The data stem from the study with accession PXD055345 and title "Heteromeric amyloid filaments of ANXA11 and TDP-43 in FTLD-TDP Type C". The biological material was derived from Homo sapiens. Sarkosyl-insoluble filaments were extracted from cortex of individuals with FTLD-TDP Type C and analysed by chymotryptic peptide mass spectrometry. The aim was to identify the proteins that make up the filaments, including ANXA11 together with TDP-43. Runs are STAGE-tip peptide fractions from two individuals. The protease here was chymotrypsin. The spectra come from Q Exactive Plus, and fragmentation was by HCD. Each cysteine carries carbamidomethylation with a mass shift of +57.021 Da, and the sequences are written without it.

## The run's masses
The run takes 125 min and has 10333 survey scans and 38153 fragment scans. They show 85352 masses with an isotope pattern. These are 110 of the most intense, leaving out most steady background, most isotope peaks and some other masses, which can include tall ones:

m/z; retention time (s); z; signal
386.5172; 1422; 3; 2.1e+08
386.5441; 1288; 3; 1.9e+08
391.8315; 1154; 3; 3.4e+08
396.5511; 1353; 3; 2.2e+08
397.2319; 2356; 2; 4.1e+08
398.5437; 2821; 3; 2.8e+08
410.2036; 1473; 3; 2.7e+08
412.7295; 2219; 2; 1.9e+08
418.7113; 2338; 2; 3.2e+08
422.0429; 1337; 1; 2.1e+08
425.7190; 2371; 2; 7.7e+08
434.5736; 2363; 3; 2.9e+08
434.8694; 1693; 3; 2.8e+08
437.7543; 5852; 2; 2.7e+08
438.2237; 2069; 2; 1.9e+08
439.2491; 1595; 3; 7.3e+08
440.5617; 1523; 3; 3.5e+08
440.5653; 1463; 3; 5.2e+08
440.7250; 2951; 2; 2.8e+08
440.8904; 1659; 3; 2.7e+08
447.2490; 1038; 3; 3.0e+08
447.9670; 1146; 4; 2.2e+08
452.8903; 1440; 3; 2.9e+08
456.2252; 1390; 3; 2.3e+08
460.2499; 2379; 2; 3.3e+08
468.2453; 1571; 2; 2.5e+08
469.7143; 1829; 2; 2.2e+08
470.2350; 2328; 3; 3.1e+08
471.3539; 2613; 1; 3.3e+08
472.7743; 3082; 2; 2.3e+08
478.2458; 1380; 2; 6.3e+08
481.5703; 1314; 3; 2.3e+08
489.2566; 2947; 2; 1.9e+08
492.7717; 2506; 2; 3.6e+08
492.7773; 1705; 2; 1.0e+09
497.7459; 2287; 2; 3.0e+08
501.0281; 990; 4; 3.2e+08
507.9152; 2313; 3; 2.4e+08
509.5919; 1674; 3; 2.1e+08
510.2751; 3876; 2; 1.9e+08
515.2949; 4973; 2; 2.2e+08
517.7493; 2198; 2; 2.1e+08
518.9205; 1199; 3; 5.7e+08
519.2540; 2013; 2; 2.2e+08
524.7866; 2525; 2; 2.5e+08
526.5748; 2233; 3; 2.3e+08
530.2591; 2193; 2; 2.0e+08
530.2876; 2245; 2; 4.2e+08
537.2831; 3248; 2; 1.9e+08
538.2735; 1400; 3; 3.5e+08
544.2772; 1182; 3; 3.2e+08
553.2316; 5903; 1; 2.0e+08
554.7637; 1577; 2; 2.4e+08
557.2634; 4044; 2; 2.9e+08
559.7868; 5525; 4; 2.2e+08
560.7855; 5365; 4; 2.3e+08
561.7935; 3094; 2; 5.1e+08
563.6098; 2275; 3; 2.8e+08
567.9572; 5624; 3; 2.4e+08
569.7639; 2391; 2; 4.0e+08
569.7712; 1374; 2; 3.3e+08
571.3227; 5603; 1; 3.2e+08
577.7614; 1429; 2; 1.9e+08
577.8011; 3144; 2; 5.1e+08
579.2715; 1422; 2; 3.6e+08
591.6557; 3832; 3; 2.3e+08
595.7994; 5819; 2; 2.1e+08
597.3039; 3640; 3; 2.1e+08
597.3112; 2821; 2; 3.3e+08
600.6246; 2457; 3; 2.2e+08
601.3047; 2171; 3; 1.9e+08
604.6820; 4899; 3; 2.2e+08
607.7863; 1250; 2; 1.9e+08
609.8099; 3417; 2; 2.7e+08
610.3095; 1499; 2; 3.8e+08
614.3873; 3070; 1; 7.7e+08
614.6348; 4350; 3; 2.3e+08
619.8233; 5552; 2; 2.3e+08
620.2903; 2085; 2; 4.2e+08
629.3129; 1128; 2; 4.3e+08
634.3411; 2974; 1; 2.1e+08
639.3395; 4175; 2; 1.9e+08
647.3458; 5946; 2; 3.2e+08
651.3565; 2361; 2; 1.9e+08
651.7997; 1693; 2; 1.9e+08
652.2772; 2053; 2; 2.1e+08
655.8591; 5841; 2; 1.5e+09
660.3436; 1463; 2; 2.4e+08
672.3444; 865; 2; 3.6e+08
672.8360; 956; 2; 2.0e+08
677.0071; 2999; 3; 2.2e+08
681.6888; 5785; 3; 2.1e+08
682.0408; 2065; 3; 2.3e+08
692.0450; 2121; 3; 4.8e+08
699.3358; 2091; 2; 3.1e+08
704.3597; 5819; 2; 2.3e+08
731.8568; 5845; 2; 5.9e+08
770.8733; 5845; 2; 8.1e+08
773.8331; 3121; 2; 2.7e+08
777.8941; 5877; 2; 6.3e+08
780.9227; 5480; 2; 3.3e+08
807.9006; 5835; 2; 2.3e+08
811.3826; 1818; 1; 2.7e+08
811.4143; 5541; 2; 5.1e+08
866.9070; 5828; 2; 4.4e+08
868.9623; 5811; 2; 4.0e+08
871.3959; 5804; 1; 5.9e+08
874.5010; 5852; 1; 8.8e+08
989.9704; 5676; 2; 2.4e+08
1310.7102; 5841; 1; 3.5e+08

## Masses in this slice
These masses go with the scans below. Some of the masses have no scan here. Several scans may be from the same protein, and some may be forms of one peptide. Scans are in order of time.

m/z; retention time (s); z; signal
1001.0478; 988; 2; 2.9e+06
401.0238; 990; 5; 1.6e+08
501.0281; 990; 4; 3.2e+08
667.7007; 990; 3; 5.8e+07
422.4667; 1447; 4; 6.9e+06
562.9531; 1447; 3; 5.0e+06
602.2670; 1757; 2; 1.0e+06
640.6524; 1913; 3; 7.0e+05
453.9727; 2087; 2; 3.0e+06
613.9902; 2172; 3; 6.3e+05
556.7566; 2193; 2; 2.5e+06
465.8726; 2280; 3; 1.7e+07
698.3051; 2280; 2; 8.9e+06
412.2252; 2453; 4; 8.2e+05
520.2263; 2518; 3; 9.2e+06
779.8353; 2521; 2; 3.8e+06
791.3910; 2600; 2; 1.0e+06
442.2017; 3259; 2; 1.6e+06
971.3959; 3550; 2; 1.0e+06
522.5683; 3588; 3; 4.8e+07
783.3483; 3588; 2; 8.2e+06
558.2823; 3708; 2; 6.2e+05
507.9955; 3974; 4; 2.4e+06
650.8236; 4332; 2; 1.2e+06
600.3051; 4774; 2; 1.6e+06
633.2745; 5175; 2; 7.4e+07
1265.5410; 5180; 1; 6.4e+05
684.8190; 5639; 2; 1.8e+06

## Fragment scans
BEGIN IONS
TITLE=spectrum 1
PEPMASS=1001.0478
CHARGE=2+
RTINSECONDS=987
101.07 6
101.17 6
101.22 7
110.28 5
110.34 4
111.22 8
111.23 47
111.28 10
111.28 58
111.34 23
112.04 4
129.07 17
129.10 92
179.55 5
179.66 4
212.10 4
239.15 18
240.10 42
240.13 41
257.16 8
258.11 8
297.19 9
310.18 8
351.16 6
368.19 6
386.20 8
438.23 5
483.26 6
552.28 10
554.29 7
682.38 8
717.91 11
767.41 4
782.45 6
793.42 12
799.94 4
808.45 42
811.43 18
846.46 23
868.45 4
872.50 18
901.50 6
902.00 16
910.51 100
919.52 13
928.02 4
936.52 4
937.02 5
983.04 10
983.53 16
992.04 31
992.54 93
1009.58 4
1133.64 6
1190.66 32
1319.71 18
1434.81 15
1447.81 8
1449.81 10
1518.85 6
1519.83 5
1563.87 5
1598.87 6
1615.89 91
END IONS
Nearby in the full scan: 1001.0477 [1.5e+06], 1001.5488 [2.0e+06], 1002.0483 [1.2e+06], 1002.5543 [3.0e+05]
What each peak is:
  101.07 Imm-Q
  240.10 b(2)-H2O
  257.16 internal QK
  258.11 b(2)
  297.19 internal KPA
  310.18 y(2)
  368.19 b(3)-H2O
  386.20 b(3)
  438.23 y(3)
  483.26 b(4)
  552.28 y(4)
  554.29 b(5)
  682.38 b(6)
  767.41 y(6)
  793.42 b(7)-H2O
  799.94 y(14)-NH3²⁺
  808.45 y(14)²⁺
  811.43 b(7)
  846.46 b(15)²⁺
  868.45 b(8)
  872.50 y(15)²⁺
  901.50 b(16)-H2O²⁺
  902.00 b(16)-NH3²⁺
  910.51 b(16)²⁺
  928.02 y(16)-NH3²⁺
  936.52 y(16)²⁺
  937.02 y(16)²⁺+i
  992.04 p-H2O²⁺
  992.54 p-NH3²⁺
  1133.64 y(9)
  1190.66 y(10)
  1319.71 y(11)
  1447.81 y(12)
  1449.81 b(13)
  1518.85 y(13)
  1563.87 b(14)
  1598.87 y(14)-NH3
  1615.89 y(14)
Leading candidate: [+42.0106]-SQKPAKEGPRLSKNQKY - confident, 99%
From: Myelin-associated oligodendrocyte basic protein (MOBP, Q13875)

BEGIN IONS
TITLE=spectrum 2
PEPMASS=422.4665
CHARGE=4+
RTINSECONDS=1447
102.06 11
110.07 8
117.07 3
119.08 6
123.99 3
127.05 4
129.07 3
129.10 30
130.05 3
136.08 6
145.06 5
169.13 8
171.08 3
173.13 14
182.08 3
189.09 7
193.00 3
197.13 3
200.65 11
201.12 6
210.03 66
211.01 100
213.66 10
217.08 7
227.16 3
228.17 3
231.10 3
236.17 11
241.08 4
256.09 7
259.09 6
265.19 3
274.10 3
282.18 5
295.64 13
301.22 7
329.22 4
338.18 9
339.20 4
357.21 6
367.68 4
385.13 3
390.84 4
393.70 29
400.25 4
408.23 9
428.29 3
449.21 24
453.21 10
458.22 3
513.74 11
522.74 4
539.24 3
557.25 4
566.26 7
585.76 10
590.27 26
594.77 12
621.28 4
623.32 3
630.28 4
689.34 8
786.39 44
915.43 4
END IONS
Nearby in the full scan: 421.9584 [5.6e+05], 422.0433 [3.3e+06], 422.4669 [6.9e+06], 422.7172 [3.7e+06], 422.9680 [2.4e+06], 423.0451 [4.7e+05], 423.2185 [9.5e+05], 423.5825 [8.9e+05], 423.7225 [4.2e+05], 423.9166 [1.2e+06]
What each peak is:
  102.06 Imm-E
  110.07 Imm-H
  136.08 Imm-Y
  182.08 y(1)
  228.17 b(2)
  256.09 internal GSE-H2O
  274.10 internal GSE
  295.64 y(4)²⁺
  301.22 a(3)
  329.22 b(3)
  338.18 y(2)
  393.70 y(6)²⁺
  400.25 internal KTVA
  428.29 b(4)
  449.21 y(7)-H2O²⁺
  453.21 y(3)
  458.22 y(7)²⁺
  513.74 y(8)-H2O²⁺
  522.74 y(8)²⁺
  557.25 y(9)-H2O²⁺
  566.26 y(9)²⁺
  585.76 y(10)-H2O²⁺
  590.27 y(4)
  594.77 y(10)²⁺
  621.28 y(11)-H2O²⁺
  630.28 y(11)²⁺
  689.34 y(5)
  786.39 y(6)
  915.43 y(7)
Leading candidate: VKTVAGSEEPVHDRY - confident, 99%
From: Opalin (OPALIN, Q96PE5)

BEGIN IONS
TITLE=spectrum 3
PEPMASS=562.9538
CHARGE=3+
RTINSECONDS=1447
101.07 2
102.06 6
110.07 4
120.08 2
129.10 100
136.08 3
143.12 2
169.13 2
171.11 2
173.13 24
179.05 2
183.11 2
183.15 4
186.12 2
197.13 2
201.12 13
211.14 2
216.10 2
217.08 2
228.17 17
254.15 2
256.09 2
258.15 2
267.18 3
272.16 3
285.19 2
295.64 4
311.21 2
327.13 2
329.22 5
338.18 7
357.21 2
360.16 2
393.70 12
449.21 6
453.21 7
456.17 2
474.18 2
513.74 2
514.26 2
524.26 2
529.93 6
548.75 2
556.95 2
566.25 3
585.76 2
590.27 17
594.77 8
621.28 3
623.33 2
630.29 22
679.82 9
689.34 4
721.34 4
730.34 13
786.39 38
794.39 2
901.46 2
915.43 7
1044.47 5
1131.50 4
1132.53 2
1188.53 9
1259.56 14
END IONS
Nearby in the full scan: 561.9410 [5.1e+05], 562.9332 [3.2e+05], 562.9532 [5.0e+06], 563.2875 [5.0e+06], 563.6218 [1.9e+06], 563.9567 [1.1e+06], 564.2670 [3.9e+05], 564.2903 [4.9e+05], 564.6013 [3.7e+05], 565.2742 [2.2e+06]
Same neutral mass as scan 2, at another charge and at about the same time. Recurring here: that scan's y(4)²⁺, y(5), y(6), y(6)²⁺, y(7), y(9)²⁺, y(10)²⁺ and y(11)²⁺.
What each peak is:
  102.06 Imm-E
  110.07 Imm-H
  136.08 Imm-Y
  143.12 internal VA-CO
  169.13 internal PV-CO
  171.11 internal VA
  173.13 internal TV-CO
  183.11 internal TV-H2O
  197.13 internal PV
  201.12 internal TV
  211.14 b(2)-NH3
  216.10 internal AGS
  217.08 internal SE
  228.17 b(2)
  254.15 internal TVA-H2O
  272.16 internal TVA
  295.64 y(4)²⁺
  311.21 b(3)-H2O
  329.22 b(3)
  338.18 y(2)
  393.70 y(6)²⁺
  449.21 y(7)-H2O²⁺
  453.21 y(3)
  513.74 y(8)-H2O²⁺
  529.93 y(14)³⁺
  556.95 p-H2O³⁺
  566.25 y(9)²⁺
  585.76 y(10)-H2O²⁺
  590.27 y(4)
  594.77 y(10)²⁺
  621.28 y(11)-H2O²⁺
  630.29 y(11)²⁺
  679.82 y(12)²⁺
  689.34 y(5)
  721.34 y(13)-H2O²⁺
  730.34 y(13)²⁺
  786.39 y(6)
  794.39 y(14)²⁺
  901.46 b(9)
  915.43 y(7)
  1044.47 y(8)
  1131.50 y(9)
  1188.53 y(10)
  1259.56 y(11)
Leading candidate: VKTVAGSEEPVHDRY - confident, 99%
From: Opalin (OPALIN, Q96PE5)

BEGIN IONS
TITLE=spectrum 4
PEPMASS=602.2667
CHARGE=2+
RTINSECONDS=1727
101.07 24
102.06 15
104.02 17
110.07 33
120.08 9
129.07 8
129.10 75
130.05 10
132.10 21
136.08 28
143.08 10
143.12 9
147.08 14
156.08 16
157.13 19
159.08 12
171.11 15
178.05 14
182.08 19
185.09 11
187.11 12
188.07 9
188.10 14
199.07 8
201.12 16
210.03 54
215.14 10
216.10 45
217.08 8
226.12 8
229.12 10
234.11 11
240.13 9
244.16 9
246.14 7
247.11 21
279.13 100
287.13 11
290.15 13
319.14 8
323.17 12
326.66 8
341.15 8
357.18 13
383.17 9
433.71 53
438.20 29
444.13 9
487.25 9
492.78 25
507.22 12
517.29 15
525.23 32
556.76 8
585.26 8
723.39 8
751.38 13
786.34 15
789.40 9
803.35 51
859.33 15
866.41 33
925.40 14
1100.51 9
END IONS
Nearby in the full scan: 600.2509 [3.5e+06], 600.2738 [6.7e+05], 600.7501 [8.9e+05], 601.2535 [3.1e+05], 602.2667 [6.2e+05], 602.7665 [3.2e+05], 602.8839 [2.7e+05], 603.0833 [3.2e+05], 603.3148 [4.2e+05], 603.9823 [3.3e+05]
What each peak is:
  101.07 Imm-Q
  136.08 Imm-Y
  182.08 y(1)
  188.10 a(2)
  199.07 b(2)-NH3
  216.10 b(2)
  279.13 y(2)
  287.13 internal TGQ
  323.17 internal QPP
  341.15 internal PQD
  383.17 b(4)-H2O
  438.20 internal PPQD
  525.23 internal PPQDS
  803.35 y(7)
  925.40 b(9)
Leading candidate: NTGQPPQDSPY - probable, 90%
From: Phytanoyl-CoA hydroxylase-interacting protein (PHYHIP, Q92561)

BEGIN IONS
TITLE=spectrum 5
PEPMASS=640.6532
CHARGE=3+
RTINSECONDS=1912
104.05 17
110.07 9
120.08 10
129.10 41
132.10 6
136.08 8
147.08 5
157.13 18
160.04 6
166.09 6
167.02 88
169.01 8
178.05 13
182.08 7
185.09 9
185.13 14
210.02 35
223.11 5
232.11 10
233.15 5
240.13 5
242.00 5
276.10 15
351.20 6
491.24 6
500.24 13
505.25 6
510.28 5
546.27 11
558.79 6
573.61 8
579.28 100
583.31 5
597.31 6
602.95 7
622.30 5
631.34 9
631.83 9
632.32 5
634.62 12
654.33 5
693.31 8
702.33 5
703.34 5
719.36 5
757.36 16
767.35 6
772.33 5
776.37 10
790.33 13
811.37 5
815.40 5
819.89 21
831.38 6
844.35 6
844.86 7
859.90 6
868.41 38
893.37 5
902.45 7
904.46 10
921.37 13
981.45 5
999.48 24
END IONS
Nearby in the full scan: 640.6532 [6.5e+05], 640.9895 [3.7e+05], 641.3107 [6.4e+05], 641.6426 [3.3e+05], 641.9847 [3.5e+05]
What each peak is:
  120.08 Imm-F
  157.13 a(2)
  166.09 y(1)
  185.13 b(2)
  223.11 y(2)
  240.13 y(4)²⁺
  351.20 y(3)
  579.28 y(15)³⁺
  654.33 y(11)²⁺
  776.37 y(13)²⁺
  811.37 y(14)-NH3²⁺
  819.89 y(14)²⁺
  859.90 y(15)-NH3²⁺
  868.41 y(15)²⁺
Leading candidate: LAPSDEDKARQETQKGF - confident, 99%
From: Beta-1,3-glucosyltransferase (B3GLCT, Q6Y288)

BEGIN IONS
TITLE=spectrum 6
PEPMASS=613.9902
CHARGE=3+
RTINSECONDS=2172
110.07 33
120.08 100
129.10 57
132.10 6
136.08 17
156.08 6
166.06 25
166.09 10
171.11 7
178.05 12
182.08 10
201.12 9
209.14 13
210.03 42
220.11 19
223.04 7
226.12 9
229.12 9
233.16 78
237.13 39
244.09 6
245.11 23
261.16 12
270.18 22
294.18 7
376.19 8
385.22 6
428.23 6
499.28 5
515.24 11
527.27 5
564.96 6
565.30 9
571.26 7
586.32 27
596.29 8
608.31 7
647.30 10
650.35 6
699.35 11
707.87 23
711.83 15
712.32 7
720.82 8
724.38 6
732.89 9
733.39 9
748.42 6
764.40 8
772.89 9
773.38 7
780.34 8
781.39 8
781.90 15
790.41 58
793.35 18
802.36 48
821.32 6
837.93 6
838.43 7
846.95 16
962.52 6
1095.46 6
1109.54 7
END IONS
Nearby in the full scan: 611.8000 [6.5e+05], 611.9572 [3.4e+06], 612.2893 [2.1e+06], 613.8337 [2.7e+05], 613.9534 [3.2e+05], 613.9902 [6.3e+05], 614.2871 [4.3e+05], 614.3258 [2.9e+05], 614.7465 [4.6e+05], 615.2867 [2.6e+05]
What each peak is:
  120.08 Imm-F
  166.09 y(1)
  233.16 a(2)
  261.16 b(2)
  294.18 y(2)
  376.19 b(3)
  564.96 y(14)³⁺
  565.30 y(14)³⁺+i
  608.31 p-NH3³⁺
  707.87 b(12)-H2O²⁺
  724.38 y(12)-NH3²⁺
  732.89 y(12)²⁺
  733.39 y(12)²⁺+i
  781.39 y(13)-H2O²⁺
  781.90 y(13)-NH3²⁺
  790.41 y(13)²⁺
  837.93 b(14)²⁺
  838.43 y(14)-NH3²⁺
  846.95 y(14)²⁺
  1109.54 y(9)
Leading candidate: FIDLNKKENKN[+0.9840]SNKF - possible, 40%; alternatively FIDLNKKEN[+0.9840]KNSNKF - unlikely, 20%; alternatively FIDLNKKENKNSN[+0.9840]KF - unlikely, 15%; alternatively FIDLN[+0.9840]KKENKNSNKF - unlikely, 10%
These differ only in where the modification sits.
From: Phytanoyl-CoA hydroxylase-interacting protein (PHYHIP, Q92561) (or a close relative)

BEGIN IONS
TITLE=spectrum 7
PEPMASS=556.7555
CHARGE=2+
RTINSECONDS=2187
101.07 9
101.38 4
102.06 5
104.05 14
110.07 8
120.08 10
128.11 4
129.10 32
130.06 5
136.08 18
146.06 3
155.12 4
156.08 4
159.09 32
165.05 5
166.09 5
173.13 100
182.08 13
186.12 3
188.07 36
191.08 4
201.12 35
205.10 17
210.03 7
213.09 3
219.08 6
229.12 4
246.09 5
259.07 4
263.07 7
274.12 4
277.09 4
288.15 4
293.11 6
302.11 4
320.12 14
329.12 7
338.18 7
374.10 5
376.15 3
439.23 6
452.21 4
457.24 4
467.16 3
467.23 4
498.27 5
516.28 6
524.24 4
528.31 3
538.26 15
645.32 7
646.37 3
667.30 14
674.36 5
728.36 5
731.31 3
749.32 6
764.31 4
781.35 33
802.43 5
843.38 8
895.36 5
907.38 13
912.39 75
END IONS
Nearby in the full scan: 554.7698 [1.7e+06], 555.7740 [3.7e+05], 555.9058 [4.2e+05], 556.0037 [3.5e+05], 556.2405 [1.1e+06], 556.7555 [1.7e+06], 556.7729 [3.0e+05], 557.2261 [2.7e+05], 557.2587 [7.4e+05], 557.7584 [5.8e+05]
What each peak is:
  102.06 Imm-E
  104.05 Imm-M
  136.08 Imm-Y
  173.13 a(2)
  182.08 y(1)
  201.12 b(2)
  246.09 internal MN
  338.18 y(2)
  467.23 y(3)
  538.26 y(4)
  667.30 y(5)
  764.31 y(6)-NH3
  781.35 y(6)
  895.36 y(7)-NH3
  912.39 y(7)
Leading candidate: TVMNEAERY - confident, 99%
From: Choline-phosphate cytidylyltransferase B (PCYT1B, Q9Y5K3)
Further peaks fit a co-eluting peptide: KSNSVEM[+15.9949]DW (2+), giving y(1) 205.10, y(2) 320.12, y(3) 467.16, b(5) 516.28, b(6) 645.32, b(8) 907.38

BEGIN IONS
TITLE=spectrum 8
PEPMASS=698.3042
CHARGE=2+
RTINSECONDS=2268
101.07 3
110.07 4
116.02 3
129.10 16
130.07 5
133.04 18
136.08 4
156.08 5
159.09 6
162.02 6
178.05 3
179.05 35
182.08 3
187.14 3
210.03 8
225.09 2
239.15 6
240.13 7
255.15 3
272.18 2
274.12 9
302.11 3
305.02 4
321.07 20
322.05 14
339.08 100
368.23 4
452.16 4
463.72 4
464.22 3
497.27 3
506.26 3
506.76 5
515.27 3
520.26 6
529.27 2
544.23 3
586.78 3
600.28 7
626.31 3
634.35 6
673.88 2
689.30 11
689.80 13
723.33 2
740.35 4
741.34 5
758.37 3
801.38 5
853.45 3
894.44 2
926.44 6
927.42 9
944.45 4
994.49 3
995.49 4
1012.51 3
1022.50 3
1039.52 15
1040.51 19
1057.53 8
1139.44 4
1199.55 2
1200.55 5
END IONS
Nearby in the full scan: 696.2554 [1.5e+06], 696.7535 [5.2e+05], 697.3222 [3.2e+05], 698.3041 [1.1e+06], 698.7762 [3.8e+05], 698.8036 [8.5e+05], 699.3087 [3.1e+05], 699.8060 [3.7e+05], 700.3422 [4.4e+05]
What each peak is:
  101.07 a(1)
  133.04 Imm-C(cam)
  159.09 Imm-W
  179.05 y(1)
  239.15 b(2)-H2O
  240.13 b(2)-NH3
  274.12 internal IC
  302.11 internal DW
  321.07 y(2)-H2O
  339.08 y(2)
  368.23 b(3)-NH3
  452.16 y(3)
  463.72 b(7)-H2O²⁺
  464.22 b(7)-NH3²⁺
  497.27 b(4)-NH3
  520.26 b(8)-H2O²⁺
  529.27 b(8)²⁺
  600.28 b(9)-H2O²⁺
  626.31 b(5)-NH3
  689.30 p-H2O²⁺
  689.80 p-NH3²⁺
  740.35 b(6)-H2O
  741.34 b(6)-NH3
  758.37 b(6)
  926.44 b(7)-H2O
  927.42 b(7)-NH3
  944.45 b(7)
  1039.52 b(8)-H2O
  1040.51 b(8)-NH3
  1057.53 b(8)
  1139.44 y(8)
  1199.55 b(9)-H2O
  1200.55 b(9)-NH3
Leading candidate: QKKEEDWICC - confident, 99%
From: Myelin-associated oligodendrocyte basic protein (MOBP, Q13875)

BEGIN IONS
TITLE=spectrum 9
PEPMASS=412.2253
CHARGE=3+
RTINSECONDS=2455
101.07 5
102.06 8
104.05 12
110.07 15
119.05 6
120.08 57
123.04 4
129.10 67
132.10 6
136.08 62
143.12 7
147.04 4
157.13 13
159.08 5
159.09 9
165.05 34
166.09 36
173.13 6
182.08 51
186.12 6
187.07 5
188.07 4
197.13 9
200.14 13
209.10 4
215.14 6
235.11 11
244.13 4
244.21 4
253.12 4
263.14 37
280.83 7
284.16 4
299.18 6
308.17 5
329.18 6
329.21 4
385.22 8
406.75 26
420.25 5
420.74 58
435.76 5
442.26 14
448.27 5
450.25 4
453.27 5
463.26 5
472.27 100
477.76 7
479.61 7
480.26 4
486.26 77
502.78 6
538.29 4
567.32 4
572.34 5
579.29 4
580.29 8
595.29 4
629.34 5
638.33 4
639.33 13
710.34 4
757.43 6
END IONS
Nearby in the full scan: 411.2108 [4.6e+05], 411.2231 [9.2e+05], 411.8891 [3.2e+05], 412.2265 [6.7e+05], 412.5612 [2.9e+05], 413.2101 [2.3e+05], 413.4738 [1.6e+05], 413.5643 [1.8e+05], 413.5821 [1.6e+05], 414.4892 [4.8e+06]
What each peak is: none
Leading candidate: no reliable match

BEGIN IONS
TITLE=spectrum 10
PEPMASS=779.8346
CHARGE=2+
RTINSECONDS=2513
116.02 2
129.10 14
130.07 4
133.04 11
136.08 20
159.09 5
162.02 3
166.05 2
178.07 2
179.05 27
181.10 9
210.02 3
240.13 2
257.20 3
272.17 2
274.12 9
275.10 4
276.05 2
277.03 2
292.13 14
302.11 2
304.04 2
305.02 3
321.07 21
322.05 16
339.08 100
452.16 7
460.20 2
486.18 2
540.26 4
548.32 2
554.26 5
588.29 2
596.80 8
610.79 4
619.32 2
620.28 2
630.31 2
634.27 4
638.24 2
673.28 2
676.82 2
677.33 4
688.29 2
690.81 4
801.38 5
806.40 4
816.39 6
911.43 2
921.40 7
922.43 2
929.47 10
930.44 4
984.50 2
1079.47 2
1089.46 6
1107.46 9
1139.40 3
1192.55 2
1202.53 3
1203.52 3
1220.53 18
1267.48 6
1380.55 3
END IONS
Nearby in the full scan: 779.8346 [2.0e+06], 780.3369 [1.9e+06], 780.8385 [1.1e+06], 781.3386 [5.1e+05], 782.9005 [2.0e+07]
Against scan 8, this peptide measures about 163.06 Da heavier. Recurring here: scan 8's y(1), y(2) and y(3).
What each peak is:
  136.08 Imm-Y
  159.09 Imm-W
  179.05 y(1)
  257.20 internal KK
  274.12 b(2)-H2O
  275.10 b(2)-NH3
  292.13 b(2)
  302.11 internal DW
  321.07 y(2)-H2O
  339.08 y(2)
  452.16 y(3)
  460.20 internal WIC
  548.32 b(4)
  554.26 b(8)²⁺
  634.27 y(9)²⁺
  638.24 y(4)
  690.81 b(10)²⁺
  806.40 b(6)
Leading candidate: YQKKEEDWICC - confident, 99%
From: Myelin-associated oligodendrocyte basic protein (MOBP, Q13875)

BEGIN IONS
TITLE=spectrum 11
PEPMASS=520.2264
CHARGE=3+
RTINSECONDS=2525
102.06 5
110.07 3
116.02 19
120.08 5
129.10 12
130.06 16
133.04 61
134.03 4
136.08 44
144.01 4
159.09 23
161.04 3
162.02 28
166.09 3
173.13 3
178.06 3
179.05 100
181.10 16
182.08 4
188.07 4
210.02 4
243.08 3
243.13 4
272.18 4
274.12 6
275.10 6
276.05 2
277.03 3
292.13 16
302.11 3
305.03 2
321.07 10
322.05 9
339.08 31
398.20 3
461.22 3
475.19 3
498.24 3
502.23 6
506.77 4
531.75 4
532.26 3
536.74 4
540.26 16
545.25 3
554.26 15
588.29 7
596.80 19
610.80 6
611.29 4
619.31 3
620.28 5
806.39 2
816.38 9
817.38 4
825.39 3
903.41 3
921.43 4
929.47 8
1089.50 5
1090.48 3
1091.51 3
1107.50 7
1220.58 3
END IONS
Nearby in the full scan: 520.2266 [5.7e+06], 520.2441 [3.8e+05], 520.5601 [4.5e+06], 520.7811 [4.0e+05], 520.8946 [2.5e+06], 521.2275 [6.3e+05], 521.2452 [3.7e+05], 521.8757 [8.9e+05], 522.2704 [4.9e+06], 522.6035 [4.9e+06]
The same neutral mass as scan 10, at another charge and at about the same time. Shared peaks include scan 10's b(2), b(6), b(8)²⁺, y(1) and y(2).
What each peak is:
  102.06 Imm-E
  133.04 Imm-C(cam)
  136.08 Imm-Y
  159.09 Imm-W
  161.04 y(1)-H2O
  179.05 y(1)
  274.12 b(2)-H2O
  275.10 b(2)-NH3
  292.13 b(2)
  302.11 internal DW
  321.07 y(2)-H2O
  339.08 y(2)
  461.22 b(7)²⁺
  545.25 b(8)-H2O²⁺
  554.26 b(8)²⁺
  610.80 b(9)²⁺
  806.39 b(6)
  903.41 b(7)-H2O
  921.43 b(7)
  1089.50 b(8)-H2O
  1090.48 b(8)-NH3
  1107.50 b(8)
  1220.58 b(9)
Leading candidate: YQKKEEDWICC - confident, 99%
From: Myelin-associated oligodendrocyte basic protein (MOBP, Q13875)

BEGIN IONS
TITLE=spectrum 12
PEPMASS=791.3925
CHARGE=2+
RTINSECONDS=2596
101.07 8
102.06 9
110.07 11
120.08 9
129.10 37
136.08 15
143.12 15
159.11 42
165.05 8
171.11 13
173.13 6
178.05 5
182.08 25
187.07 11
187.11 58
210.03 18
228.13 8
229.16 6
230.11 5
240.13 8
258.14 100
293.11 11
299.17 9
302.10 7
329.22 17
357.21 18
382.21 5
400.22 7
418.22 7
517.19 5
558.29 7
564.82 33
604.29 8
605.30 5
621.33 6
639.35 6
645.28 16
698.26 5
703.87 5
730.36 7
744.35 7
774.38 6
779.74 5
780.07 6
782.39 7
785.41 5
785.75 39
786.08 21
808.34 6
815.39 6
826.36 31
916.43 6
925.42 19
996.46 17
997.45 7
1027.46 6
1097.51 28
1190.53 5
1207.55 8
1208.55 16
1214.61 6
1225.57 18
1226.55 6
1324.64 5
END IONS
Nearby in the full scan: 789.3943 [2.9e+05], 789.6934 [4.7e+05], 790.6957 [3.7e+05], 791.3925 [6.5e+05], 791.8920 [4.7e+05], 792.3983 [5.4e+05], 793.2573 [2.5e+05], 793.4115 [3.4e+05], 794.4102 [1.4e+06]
What each peak is:
  101.07 Imm-Q
  102.06 Imm-E
  136.08 Imm-Y
  143.12 internal VA-CO
  159.11 a(2)
  171.11 internal VA
  182.08 y(1)
  187.07 internal GE
  187.11 b(2)
  228.13 internal VQ
  230.11 internal QT
  240.13 b(3)-H2O
  258.14 b(3)
  293.11 y(2)-H2O
  299.17 internal AVQ
  302.10 internal DGE
  329.22 a(4)
  357.21 b(4)
  400.22 internal AVQT
  604.29 y(11)-H2O²⁺
  639.35 b(7)-H2O
  698.26 y(6)
  782.39 p-H2O²⁺
  808.34 y(7)-H2O
  826.36 y(7)
  925.42 y(8)
  996.46 y(9)
  1097.51 y(10)
  1207.55 y(11)-H2O
  1208.55 y(11)-NH3
  1225.57 y(11)
  1324.64 y(12)
Leading candidate: SVAVQTAVKQSDGEY - confident, 99%
From: Phytanoyl-CoA hydroxylase-interacting protein (PHYHIP, Q92561)

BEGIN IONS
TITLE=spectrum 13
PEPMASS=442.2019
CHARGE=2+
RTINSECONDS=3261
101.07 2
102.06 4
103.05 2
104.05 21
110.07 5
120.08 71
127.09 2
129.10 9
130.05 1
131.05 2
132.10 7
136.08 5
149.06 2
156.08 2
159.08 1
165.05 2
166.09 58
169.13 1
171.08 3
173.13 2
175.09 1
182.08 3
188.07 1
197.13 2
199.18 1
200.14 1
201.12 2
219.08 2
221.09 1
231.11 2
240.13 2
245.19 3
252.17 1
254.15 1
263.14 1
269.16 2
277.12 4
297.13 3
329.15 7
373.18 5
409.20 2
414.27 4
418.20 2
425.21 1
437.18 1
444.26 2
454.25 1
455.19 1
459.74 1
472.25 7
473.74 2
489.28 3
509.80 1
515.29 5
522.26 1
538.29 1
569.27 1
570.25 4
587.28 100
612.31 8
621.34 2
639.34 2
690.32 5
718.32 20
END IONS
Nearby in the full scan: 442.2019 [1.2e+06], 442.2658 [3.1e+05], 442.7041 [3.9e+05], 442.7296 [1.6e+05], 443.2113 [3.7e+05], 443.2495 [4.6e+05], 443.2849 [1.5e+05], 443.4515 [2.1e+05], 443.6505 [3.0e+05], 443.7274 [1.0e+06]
What each peak is:
  102.06 Imm-E
  104.05 Imm-M
  120.08 Imm-F
  166.09 y(1)
  297.13 y(2)
  373.18 b(3)
  444.26 a(4)
  472.25 b(4)
  569.27 b(5)-H2O
  570.25 b(5)-NH3
  587.28 b(5)
  690.32 a(6)
  718.32 b(6)
Leading candidate: RSEVDMF - probable, 95%
From: Golgi to ER traffic protein 4 homolog (GET4, Q7L5D6)

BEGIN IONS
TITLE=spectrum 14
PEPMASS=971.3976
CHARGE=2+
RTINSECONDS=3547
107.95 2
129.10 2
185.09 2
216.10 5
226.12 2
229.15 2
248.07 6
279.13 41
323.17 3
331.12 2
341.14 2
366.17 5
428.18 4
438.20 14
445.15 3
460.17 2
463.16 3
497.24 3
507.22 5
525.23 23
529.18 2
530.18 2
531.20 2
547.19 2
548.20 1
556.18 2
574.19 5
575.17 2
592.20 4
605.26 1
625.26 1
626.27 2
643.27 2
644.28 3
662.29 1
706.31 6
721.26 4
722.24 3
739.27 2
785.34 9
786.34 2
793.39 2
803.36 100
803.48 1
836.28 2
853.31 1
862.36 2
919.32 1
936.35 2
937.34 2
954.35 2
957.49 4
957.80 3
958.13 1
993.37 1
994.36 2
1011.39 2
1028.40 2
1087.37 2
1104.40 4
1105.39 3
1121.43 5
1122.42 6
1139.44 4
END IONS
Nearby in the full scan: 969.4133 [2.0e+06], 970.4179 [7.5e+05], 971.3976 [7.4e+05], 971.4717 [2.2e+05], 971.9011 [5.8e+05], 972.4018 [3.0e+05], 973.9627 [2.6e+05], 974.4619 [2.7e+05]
Relative to scan 4, the neutral mass is about 738.26 Da heavier. The peaks in common include that scan's y(2) and y(7). Shifted by that mass: scan 4's b(2) to 954.35 (b(8) here).
What each peak is:
  185.09 internal SP
  216.10 internal NT
  226.12 internal QP
  248.07 b(2)
  279.13 y(2)
  323.17 internal QPP
  331.12 internal QDS
  341.14 internal PQD
  366.17 y(3)
  428.18 internal PQDS
  438.20 internal PPQD
  445.15 b(4)-H2O
  463.16 b(4)
  525.23 internal PPQDS
  574.19 b(5)-H2O
  575.17 b(5)-NH3
  592.20 b(5)
  706.31 y(6)
  721.26 b(6)-H2O
  722.24 b(6)-NH3
  739.27 b(6)
  785.34 y(7)-H2O
  786.34 y(7)-NH3
  803.36 y(7)
  836.28 b(7)-NH3
  853.31 b(7)
  936.35 b(8)-H2O
  937.34 b(8)-NH3
  954.35 b(8)
  993.37 b(9)-H2O
  994.36 b(9)-NH3
  1011.39 b(9)
  1121.43 b(10)-H2O
  1122.42 b(10)-NH3
  1139.44 b(10)
Leading candidate: SCNTEFNTGQPPQDSPY - confident, 99%
From: Phytanoyl-CoA hydroxylase-interacting protein (PHYHIP, Q92561)

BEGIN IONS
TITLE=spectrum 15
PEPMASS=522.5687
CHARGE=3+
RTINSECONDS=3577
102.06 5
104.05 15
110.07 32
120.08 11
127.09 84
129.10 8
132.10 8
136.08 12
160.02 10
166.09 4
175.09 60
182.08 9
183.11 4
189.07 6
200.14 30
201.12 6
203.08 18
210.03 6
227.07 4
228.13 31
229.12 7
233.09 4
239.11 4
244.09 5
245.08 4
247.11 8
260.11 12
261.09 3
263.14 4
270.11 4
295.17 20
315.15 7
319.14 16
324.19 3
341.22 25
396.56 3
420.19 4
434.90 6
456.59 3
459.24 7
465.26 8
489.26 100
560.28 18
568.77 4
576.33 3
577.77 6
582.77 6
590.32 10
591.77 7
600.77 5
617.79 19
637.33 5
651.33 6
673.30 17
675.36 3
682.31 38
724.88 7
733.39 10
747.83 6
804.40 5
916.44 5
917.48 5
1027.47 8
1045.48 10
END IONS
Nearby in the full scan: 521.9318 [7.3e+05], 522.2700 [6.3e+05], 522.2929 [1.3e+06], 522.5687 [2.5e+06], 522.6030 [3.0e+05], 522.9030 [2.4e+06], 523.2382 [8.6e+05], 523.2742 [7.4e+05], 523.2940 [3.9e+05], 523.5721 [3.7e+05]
What each peak is:
  102.06 Imm-E
  104.05 Imm-M
  110.07 Imm-H
  136.08 Imm-Y
  175.09 a(2)
  182.08 y(1)
  203.08 b(2)
  319.14 y(2)
  420.19 y(3)
  459.24 y(7)²⁺
  560.28 y(9)²⁺
  617.79 y(10)²⁺
  673.30 y(11)-H2O²⁺
  675.36 y(5)
  682.31 y(11)²⁺
  747.83 y(12)²⁺
  804.40 y(6)
  917.48 y(7)
Leading candidate: AMEDSDLERVTHY - confident, 99%
From: Phytanoyl-CoA hydroxylase-interacting protein (PHYHIP, Q92561)

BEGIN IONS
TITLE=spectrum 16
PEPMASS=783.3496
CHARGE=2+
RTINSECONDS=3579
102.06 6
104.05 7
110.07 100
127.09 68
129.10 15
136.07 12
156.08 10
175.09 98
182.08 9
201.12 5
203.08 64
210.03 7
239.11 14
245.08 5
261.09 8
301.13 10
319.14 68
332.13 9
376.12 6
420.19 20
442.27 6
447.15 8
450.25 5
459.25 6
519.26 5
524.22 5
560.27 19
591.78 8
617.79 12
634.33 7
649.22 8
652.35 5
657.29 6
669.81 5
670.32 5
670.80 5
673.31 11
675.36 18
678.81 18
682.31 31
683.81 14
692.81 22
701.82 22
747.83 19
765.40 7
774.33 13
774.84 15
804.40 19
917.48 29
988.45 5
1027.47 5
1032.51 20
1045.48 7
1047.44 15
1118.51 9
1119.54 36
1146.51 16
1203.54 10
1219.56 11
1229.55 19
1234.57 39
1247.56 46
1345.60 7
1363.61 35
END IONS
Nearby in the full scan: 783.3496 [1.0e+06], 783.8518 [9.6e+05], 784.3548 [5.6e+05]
The same neutral mass as scan 15, at another charge and at about the same time. Shared peaks include that scan's y(5), y(6), y(7), y(7)²⁺, y(9)²⁺, y(10)²⁺, y(11)²⁺ and y(12)²⁺.
What each peak is:
  102.06 Imm-E
  104.05 Imm-M
  110.07 Imm-H
  136.07 Imm-Y
  175.09 a(2)
  182.08 y(1)
  201.12 internal VT
  203.08 b(2)
  239.11 internal TH
  245.08 internal ED
  261.09 internal ME
  301.13 y(2)-H2O
  319.14 y(2)
  332.13 b(3)
  376.12 internal MED
  420.19 y(3)
  447.15 b(4)
  459.25 y(7)²⁺
  519.26 y(4)
  524.22 b(9)²⁺
  560.27 y(9)²⁺
  617.79 y(10)²⁺
  649.22 b(6)
  673.31 y(11)-H2O²⁺
  675.36 y(5)
  682.31 y(11)²⁺
  683.81 b(12)-H2O²⁺
  692.81 b(12)²⁺
  747.83 y(12)²⁺
  774.84 p-NH3²⁺
  804.40 y(6)
  917.48 y(7)
  1032.51 y(8)
  1047.44 b(9)
  1118.51 a(10)
  1119.54 y(9)
  1146.51 b(10)
  1219.56 a(11)
  1229.55 b(11)-H2O
  1234.57 y(10)
  1247.56 b(11)
  1345.60 y(11)-H2O
  1363.61 y(11)
Leading candidate: AMEDSDLERVTHY - confident, 99%
From: Phytanoyl-CoA hydroxylase-interacting protein (PHYHIP, Q92561)

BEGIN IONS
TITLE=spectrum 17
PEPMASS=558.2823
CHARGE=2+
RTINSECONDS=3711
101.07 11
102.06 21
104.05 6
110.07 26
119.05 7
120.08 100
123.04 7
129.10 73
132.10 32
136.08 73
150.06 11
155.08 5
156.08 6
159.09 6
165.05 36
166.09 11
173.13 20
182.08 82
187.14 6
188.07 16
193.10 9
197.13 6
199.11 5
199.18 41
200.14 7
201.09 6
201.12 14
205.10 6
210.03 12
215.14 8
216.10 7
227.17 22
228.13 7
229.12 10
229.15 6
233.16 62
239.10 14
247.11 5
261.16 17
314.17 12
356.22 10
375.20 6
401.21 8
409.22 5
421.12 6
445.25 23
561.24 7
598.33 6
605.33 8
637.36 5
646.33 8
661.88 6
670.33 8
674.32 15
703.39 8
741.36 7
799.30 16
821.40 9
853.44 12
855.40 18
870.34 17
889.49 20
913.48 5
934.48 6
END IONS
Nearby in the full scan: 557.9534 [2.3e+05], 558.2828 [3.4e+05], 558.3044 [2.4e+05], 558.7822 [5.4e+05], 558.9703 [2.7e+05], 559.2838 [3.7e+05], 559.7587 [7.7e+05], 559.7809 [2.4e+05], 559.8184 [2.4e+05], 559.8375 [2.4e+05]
What each peak is:
  120.08 Imm-F
  136.08 Imm-Y
  182.08 y(1)
  233.16 a(2)
  261.16 b(2)
  375.20 b(3)
  401.21 internal NAKS
  670.33 y(5)
  741.36 y(6)
  821.40 b(7)
  855.40 y(7)
  934.48 b(8)
Leading candidate: FLNAKSCIY - confident, 99%
From: FERM domain-containing protein 4A (FRMD4A, Q9P2Q2)

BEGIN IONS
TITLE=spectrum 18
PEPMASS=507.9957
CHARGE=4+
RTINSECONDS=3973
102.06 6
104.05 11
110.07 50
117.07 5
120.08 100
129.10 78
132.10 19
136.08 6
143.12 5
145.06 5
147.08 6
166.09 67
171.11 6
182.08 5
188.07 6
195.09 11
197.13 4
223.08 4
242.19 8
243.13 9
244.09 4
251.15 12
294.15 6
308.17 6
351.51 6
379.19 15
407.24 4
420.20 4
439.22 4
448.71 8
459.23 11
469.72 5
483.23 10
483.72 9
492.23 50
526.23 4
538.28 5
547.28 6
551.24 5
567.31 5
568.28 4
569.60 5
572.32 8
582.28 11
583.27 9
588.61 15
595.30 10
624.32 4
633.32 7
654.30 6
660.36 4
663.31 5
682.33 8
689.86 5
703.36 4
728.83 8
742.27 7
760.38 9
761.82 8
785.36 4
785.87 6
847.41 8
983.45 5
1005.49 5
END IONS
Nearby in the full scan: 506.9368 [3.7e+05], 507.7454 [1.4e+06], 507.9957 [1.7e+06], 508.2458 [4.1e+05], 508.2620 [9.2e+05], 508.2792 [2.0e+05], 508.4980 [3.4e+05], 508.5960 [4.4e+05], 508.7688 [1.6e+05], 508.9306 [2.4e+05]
What each peak is:
  104.05 Imm-M
  110.07 Imm-H
  117.07 internal SG-CO
  120.08 Imm-F
  145.06 internal SG
  166.09 y(1)
  195.09 internal HG
  242.19 b(2)
  251.15 internal LH
  294.15 internal HGV
  308.17 internal LHG
  420.20 b(8)²⁺
  448.71 b(9)²⁺
  459.23 y(4)
  483.23 b(10)-H2O²⁺
  483.72 b(10)-NH3²⁺
  492.23 b(10)²⁺
  569.60 b(17)³⁺
  572.32 y(5)
  582.28 b(12)-H2O²⁺
  588.61 b(18)³⁺
  654.30 b(14)-H2O²⁺
  663.31 b(14)²⁺
  703.36 y(6)
  728.83 b(15)²⁺
  760.38 y(7)
  785.36 b(16)²⁺
  785.87 b(16)²⁺+i
  847.41 y(8)
  983.45 b(10)
Leading candidate: LKDNSGSHGSPTSGMLHGVF via the M+1 peak - confident, 99%
From: Phytanoyl-CoA hydroxylase-interacting protein (PHYHIP, Q92561)

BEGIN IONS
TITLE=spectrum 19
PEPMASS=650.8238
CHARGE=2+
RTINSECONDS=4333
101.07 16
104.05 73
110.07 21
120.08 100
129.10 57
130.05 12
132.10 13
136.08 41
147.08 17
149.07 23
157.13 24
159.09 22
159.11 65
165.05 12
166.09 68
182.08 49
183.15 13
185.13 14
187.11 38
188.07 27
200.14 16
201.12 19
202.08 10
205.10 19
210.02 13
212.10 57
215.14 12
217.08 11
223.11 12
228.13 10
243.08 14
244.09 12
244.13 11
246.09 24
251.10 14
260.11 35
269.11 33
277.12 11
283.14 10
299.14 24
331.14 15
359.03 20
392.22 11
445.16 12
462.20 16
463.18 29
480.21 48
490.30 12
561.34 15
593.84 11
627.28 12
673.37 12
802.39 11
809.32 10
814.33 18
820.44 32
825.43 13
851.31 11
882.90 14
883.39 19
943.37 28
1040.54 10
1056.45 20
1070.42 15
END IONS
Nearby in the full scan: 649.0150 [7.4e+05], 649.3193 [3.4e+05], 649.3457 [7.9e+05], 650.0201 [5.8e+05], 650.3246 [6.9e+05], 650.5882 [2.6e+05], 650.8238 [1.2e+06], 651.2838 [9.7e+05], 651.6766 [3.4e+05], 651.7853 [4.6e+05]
What each peak is:
  101.07 Imm-Q
  104.05 Imm-M
  120.08 Imm-F
  136.08 Imm-Y
  182.08 y(1)
  243.08 b(2)-NH3
  251.10 y(2)-H2O
  260.11 b(2)
  269.11 y(2)
  299.14 internal PNS
  331.14 b(3)
  462.20 y(4)-H2O
  463.18 y(4)-NH3
  480.21 y(4)
  490.30 internal KTLF
  673.37 b(6)
  820.44 b(7)
  1040.54 y(9)
Leading candidate: MQAKTLFPNSY via the M+1 peak - confident, 99%
From: Choline-phosphate cytidylyltransferase B (PCYT1B, Q9Y5K3)

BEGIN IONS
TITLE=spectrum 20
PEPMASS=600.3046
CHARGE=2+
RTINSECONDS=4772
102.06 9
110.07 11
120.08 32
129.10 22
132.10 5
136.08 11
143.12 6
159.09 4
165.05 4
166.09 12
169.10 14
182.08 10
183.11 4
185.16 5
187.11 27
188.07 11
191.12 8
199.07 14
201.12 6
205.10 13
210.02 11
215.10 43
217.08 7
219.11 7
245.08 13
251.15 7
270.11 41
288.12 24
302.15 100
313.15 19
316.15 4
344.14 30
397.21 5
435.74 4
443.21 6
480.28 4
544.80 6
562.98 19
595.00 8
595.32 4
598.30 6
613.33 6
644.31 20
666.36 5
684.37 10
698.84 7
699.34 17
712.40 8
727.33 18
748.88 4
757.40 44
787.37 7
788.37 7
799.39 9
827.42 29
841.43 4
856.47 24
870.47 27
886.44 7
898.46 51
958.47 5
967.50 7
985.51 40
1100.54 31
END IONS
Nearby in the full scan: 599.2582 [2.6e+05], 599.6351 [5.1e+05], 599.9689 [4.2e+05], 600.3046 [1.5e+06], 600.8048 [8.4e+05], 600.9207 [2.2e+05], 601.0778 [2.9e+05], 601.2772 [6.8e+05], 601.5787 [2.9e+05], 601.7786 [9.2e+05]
What each peak is:
  102.06 Imm-E
  159.09 Imm-W
  169.10 internal AP
  187.11 a(2)
  205.10 y(1)
  215.10 b(2)
  217.08 internal DE-CO
  245.08 internal DE
  302.15 y(2)
  316.15 a(3)
  344.14 b(3)
  443.21 b(4)
  644.31 y(5)
  712.40 b(6)
  757.40 y(6)
  827.42 b(7)
  856.47 y(7)
  870.47 a(8)
  898.46 b(8)
  967.50 y(8)-H2O
  985.51 y(8)
  1100.54 y(9)
Leading candidate: VDEVIRDAPW - confident, 99%
From: Choline-phosphate cytidylyltransferase B (PCYT1B, Q9Y5K3)

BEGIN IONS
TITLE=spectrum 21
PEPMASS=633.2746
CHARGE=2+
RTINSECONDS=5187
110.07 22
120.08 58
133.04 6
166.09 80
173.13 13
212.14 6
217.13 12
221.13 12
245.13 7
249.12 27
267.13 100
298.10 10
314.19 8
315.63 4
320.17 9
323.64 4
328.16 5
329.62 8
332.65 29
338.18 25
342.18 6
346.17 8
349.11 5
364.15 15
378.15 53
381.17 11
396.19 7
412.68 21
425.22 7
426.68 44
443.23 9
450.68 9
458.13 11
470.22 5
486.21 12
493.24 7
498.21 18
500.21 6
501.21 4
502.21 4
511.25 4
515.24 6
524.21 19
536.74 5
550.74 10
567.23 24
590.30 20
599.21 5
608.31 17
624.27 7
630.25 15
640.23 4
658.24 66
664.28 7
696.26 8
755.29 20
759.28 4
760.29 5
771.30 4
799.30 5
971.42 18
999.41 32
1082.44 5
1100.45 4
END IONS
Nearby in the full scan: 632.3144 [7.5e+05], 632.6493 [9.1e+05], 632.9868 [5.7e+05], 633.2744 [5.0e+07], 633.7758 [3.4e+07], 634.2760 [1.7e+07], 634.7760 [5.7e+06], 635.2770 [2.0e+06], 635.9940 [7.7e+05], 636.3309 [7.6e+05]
What each peak is:
  110.07 Imm-H
  120.08 Imm-F
  133.04 Imm-C(cam)
  166.09 y(1)
  173.13 a(2)
  217.13 internal PF-CO
  245.13 internal PF
  249.12 y(2)-H2O
  267.13 y(2)
  298.10 internal HC
  320.17 b(3)-H2O
  328.16 internal PFT-H2O
  329.62 b(5)²⁺
  338.18 b(3)
  342.18 internal PPF
  346.17 internal PFT
  378.15 b(6)²⁺
  396.19 y(3)-H2O
  426.68 b(7)²⁺
  443.23 internal PPFT
  458.13 internal HCC
  470.22 a(4)
  493.24 y(4)-H2O
  498.21 b(4)
  500.21 b(8)²⁺
  502.21 internal CPPF
  511.25 y(4)
  524.21 y(8)-H2O²⁺
  550.74 b(9)²⁺
  590.30 y(5)-H2O
  608.31 y(5)
  624.27 p-H2O²⁺
  630.25 a(5)
  640.23 b(5)-H2O
  658.24 b(5)
  755.29 b(6)
  971.42 a(8)
  999.41 b(8)
  1100.45 b(9)
Leading candidate: SIHCCPPFTF - confident, 99%
From: Myelin-associated oligodendrocyte basic protein (MOBP, Q13875)

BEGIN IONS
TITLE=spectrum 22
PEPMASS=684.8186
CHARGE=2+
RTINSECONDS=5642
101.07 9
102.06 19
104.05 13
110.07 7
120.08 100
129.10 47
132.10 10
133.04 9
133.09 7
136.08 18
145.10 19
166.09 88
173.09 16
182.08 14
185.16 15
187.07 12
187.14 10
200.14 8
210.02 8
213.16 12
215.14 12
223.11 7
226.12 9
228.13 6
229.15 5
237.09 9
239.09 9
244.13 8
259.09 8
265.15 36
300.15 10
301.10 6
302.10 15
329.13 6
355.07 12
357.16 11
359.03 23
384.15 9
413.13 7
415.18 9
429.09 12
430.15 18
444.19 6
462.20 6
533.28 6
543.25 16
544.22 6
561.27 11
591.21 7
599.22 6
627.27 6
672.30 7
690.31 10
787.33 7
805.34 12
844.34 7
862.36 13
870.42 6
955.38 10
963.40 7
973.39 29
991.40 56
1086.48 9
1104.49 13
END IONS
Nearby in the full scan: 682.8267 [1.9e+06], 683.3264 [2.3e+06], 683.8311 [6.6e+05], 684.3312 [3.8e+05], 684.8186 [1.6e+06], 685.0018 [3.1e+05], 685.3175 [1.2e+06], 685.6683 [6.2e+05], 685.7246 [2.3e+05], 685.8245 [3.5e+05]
What each peak is:
  102.06 Imm-E
  120.08 Imm-F
  133.04 Imm-C(cam)
  166.09 y(1)
  185.16 internal LV-CO
  187.07 internal GE
  187.14 a(2)
  213.16 internal LV
  215.14 b(2)
  265.15 y(2)
  300.15 internal GEL
  302.10 internal EDG
  357.16 b(3)-H2O
  415.18 internal DGEL
  444.19 b(4)-H2O
  462.20 b(4)
  533.28 a(5)
  543.25 b(5)-H2O
  561.27 b(5)
  672.30 b(6)-H2O
  690.31 b(6)
  787.33 b(7)-H2O
  805.34 b(7)
  844.34 b(8)-H2O
  862.36 b(8)
  963.40 a(9)
  973.39 b(9)-H2O
  991.40 b(9)
  1086.48 b(10)-H2O
  1104.49 b(10)
Leading candidate: LTCSVEDGELVF - confident, 99%
From: Phytanoyl-CoA hydroxylase-interacting protein (PHYHIP, Q92561)

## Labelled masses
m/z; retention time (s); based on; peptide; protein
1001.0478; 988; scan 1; [+42.0106]-SQKPAKEGPRLSKNQKY; MOBP
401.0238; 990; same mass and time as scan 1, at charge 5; [+42.0106]-SQKPAKEGPRLSKNQKY; MOBP
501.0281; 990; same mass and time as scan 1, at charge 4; [+42.0106]-SQKPAKEGPRLSKNQKY; MOBP
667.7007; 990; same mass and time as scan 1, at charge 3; [+42.0106]-SQKPAKEGPRLSKNQKY; MOBP
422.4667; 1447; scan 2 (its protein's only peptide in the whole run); VKTVAGSEEPVHDRY; OPALIN (rests on one peptide)
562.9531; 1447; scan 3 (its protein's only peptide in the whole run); VKTVAGSEEPVHDRY; OPALIN (rests on one peptide)
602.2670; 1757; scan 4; NTGQPPQDSPY; PHYHIP
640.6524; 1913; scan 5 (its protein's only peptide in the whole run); LAPSDEDKARQETQKGF; B3GLCT (rests on one peptide)
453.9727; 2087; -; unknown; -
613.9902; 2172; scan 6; FIDLNKKENKN[+0.9840]SNKF (site uncertain); PHYHIP (or a close relative)
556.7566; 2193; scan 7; TVMNEAERY; PCYT1B
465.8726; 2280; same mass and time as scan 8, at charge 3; QKKEEDWICC; MOBP
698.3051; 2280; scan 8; QKKEEDWICC; MOBP
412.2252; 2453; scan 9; unknown; -
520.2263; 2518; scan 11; YQKKEEDWICC; MOBP
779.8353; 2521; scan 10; YQKKEEDWICC; MOBP
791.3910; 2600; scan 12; SVAVQTAVKQSDGEY; PHYHIP
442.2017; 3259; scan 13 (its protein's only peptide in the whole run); RSEVDMF; GET4 (rests on one peptide)
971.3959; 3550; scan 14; SCNTEFNTGQPPQDSPY; PHYHIP
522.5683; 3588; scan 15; AMEDSDLERVTHY; PHYHIP
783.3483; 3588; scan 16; AMEDSDLERVTHY; PHYHIP
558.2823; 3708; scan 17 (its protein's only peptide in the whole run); FLNAKSCIY; FRMD4A (rests on one peptide)
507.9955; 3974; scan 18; LKDNSGSHGSPTSGMLHGVF via the M+1 peak; PHYHIP
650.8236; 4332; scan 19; MQAKTLFPNSY via the M+1 peak; PCYT1B
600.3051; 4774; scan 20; VDEVIRDAPW; PCYT1B
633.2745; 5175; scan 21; SIHCCPPFTF; MOBP
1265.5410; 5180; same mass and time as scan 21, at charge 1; SIHCCPPFTF; MOBP
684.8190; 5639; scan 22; LTCSVEDGELVF; PHYHIP

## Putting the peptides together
- Scans 1, 8, 10, 11 and 21: 4 peptides of Myelin-associated oligodendrocyte basic protein (MOBP, Q13875). These scans cover residues 2-18, 23-32 and 53-63 of its 183 residues.
- Scans 4, 6, 12, 14, 15, 16, 18 and 22: 7 peptides of Phytanoyl-CoA hydroxylase-interacting protein (PHYHIP, Q92561). These scans cover residues 25-52, 85-99, 164-183, 185-201 and 265-276 of its 330 residues. 1 of the peptides could also come from a close relative.
- Scans 7, 19 and 20: 3 peptides of Choline-phosphate cytidylyltransferase B (PCYT1B, Q9Y5K3). These scans cover residues 97-107, 125-133 and 142-151 of its 369 residues.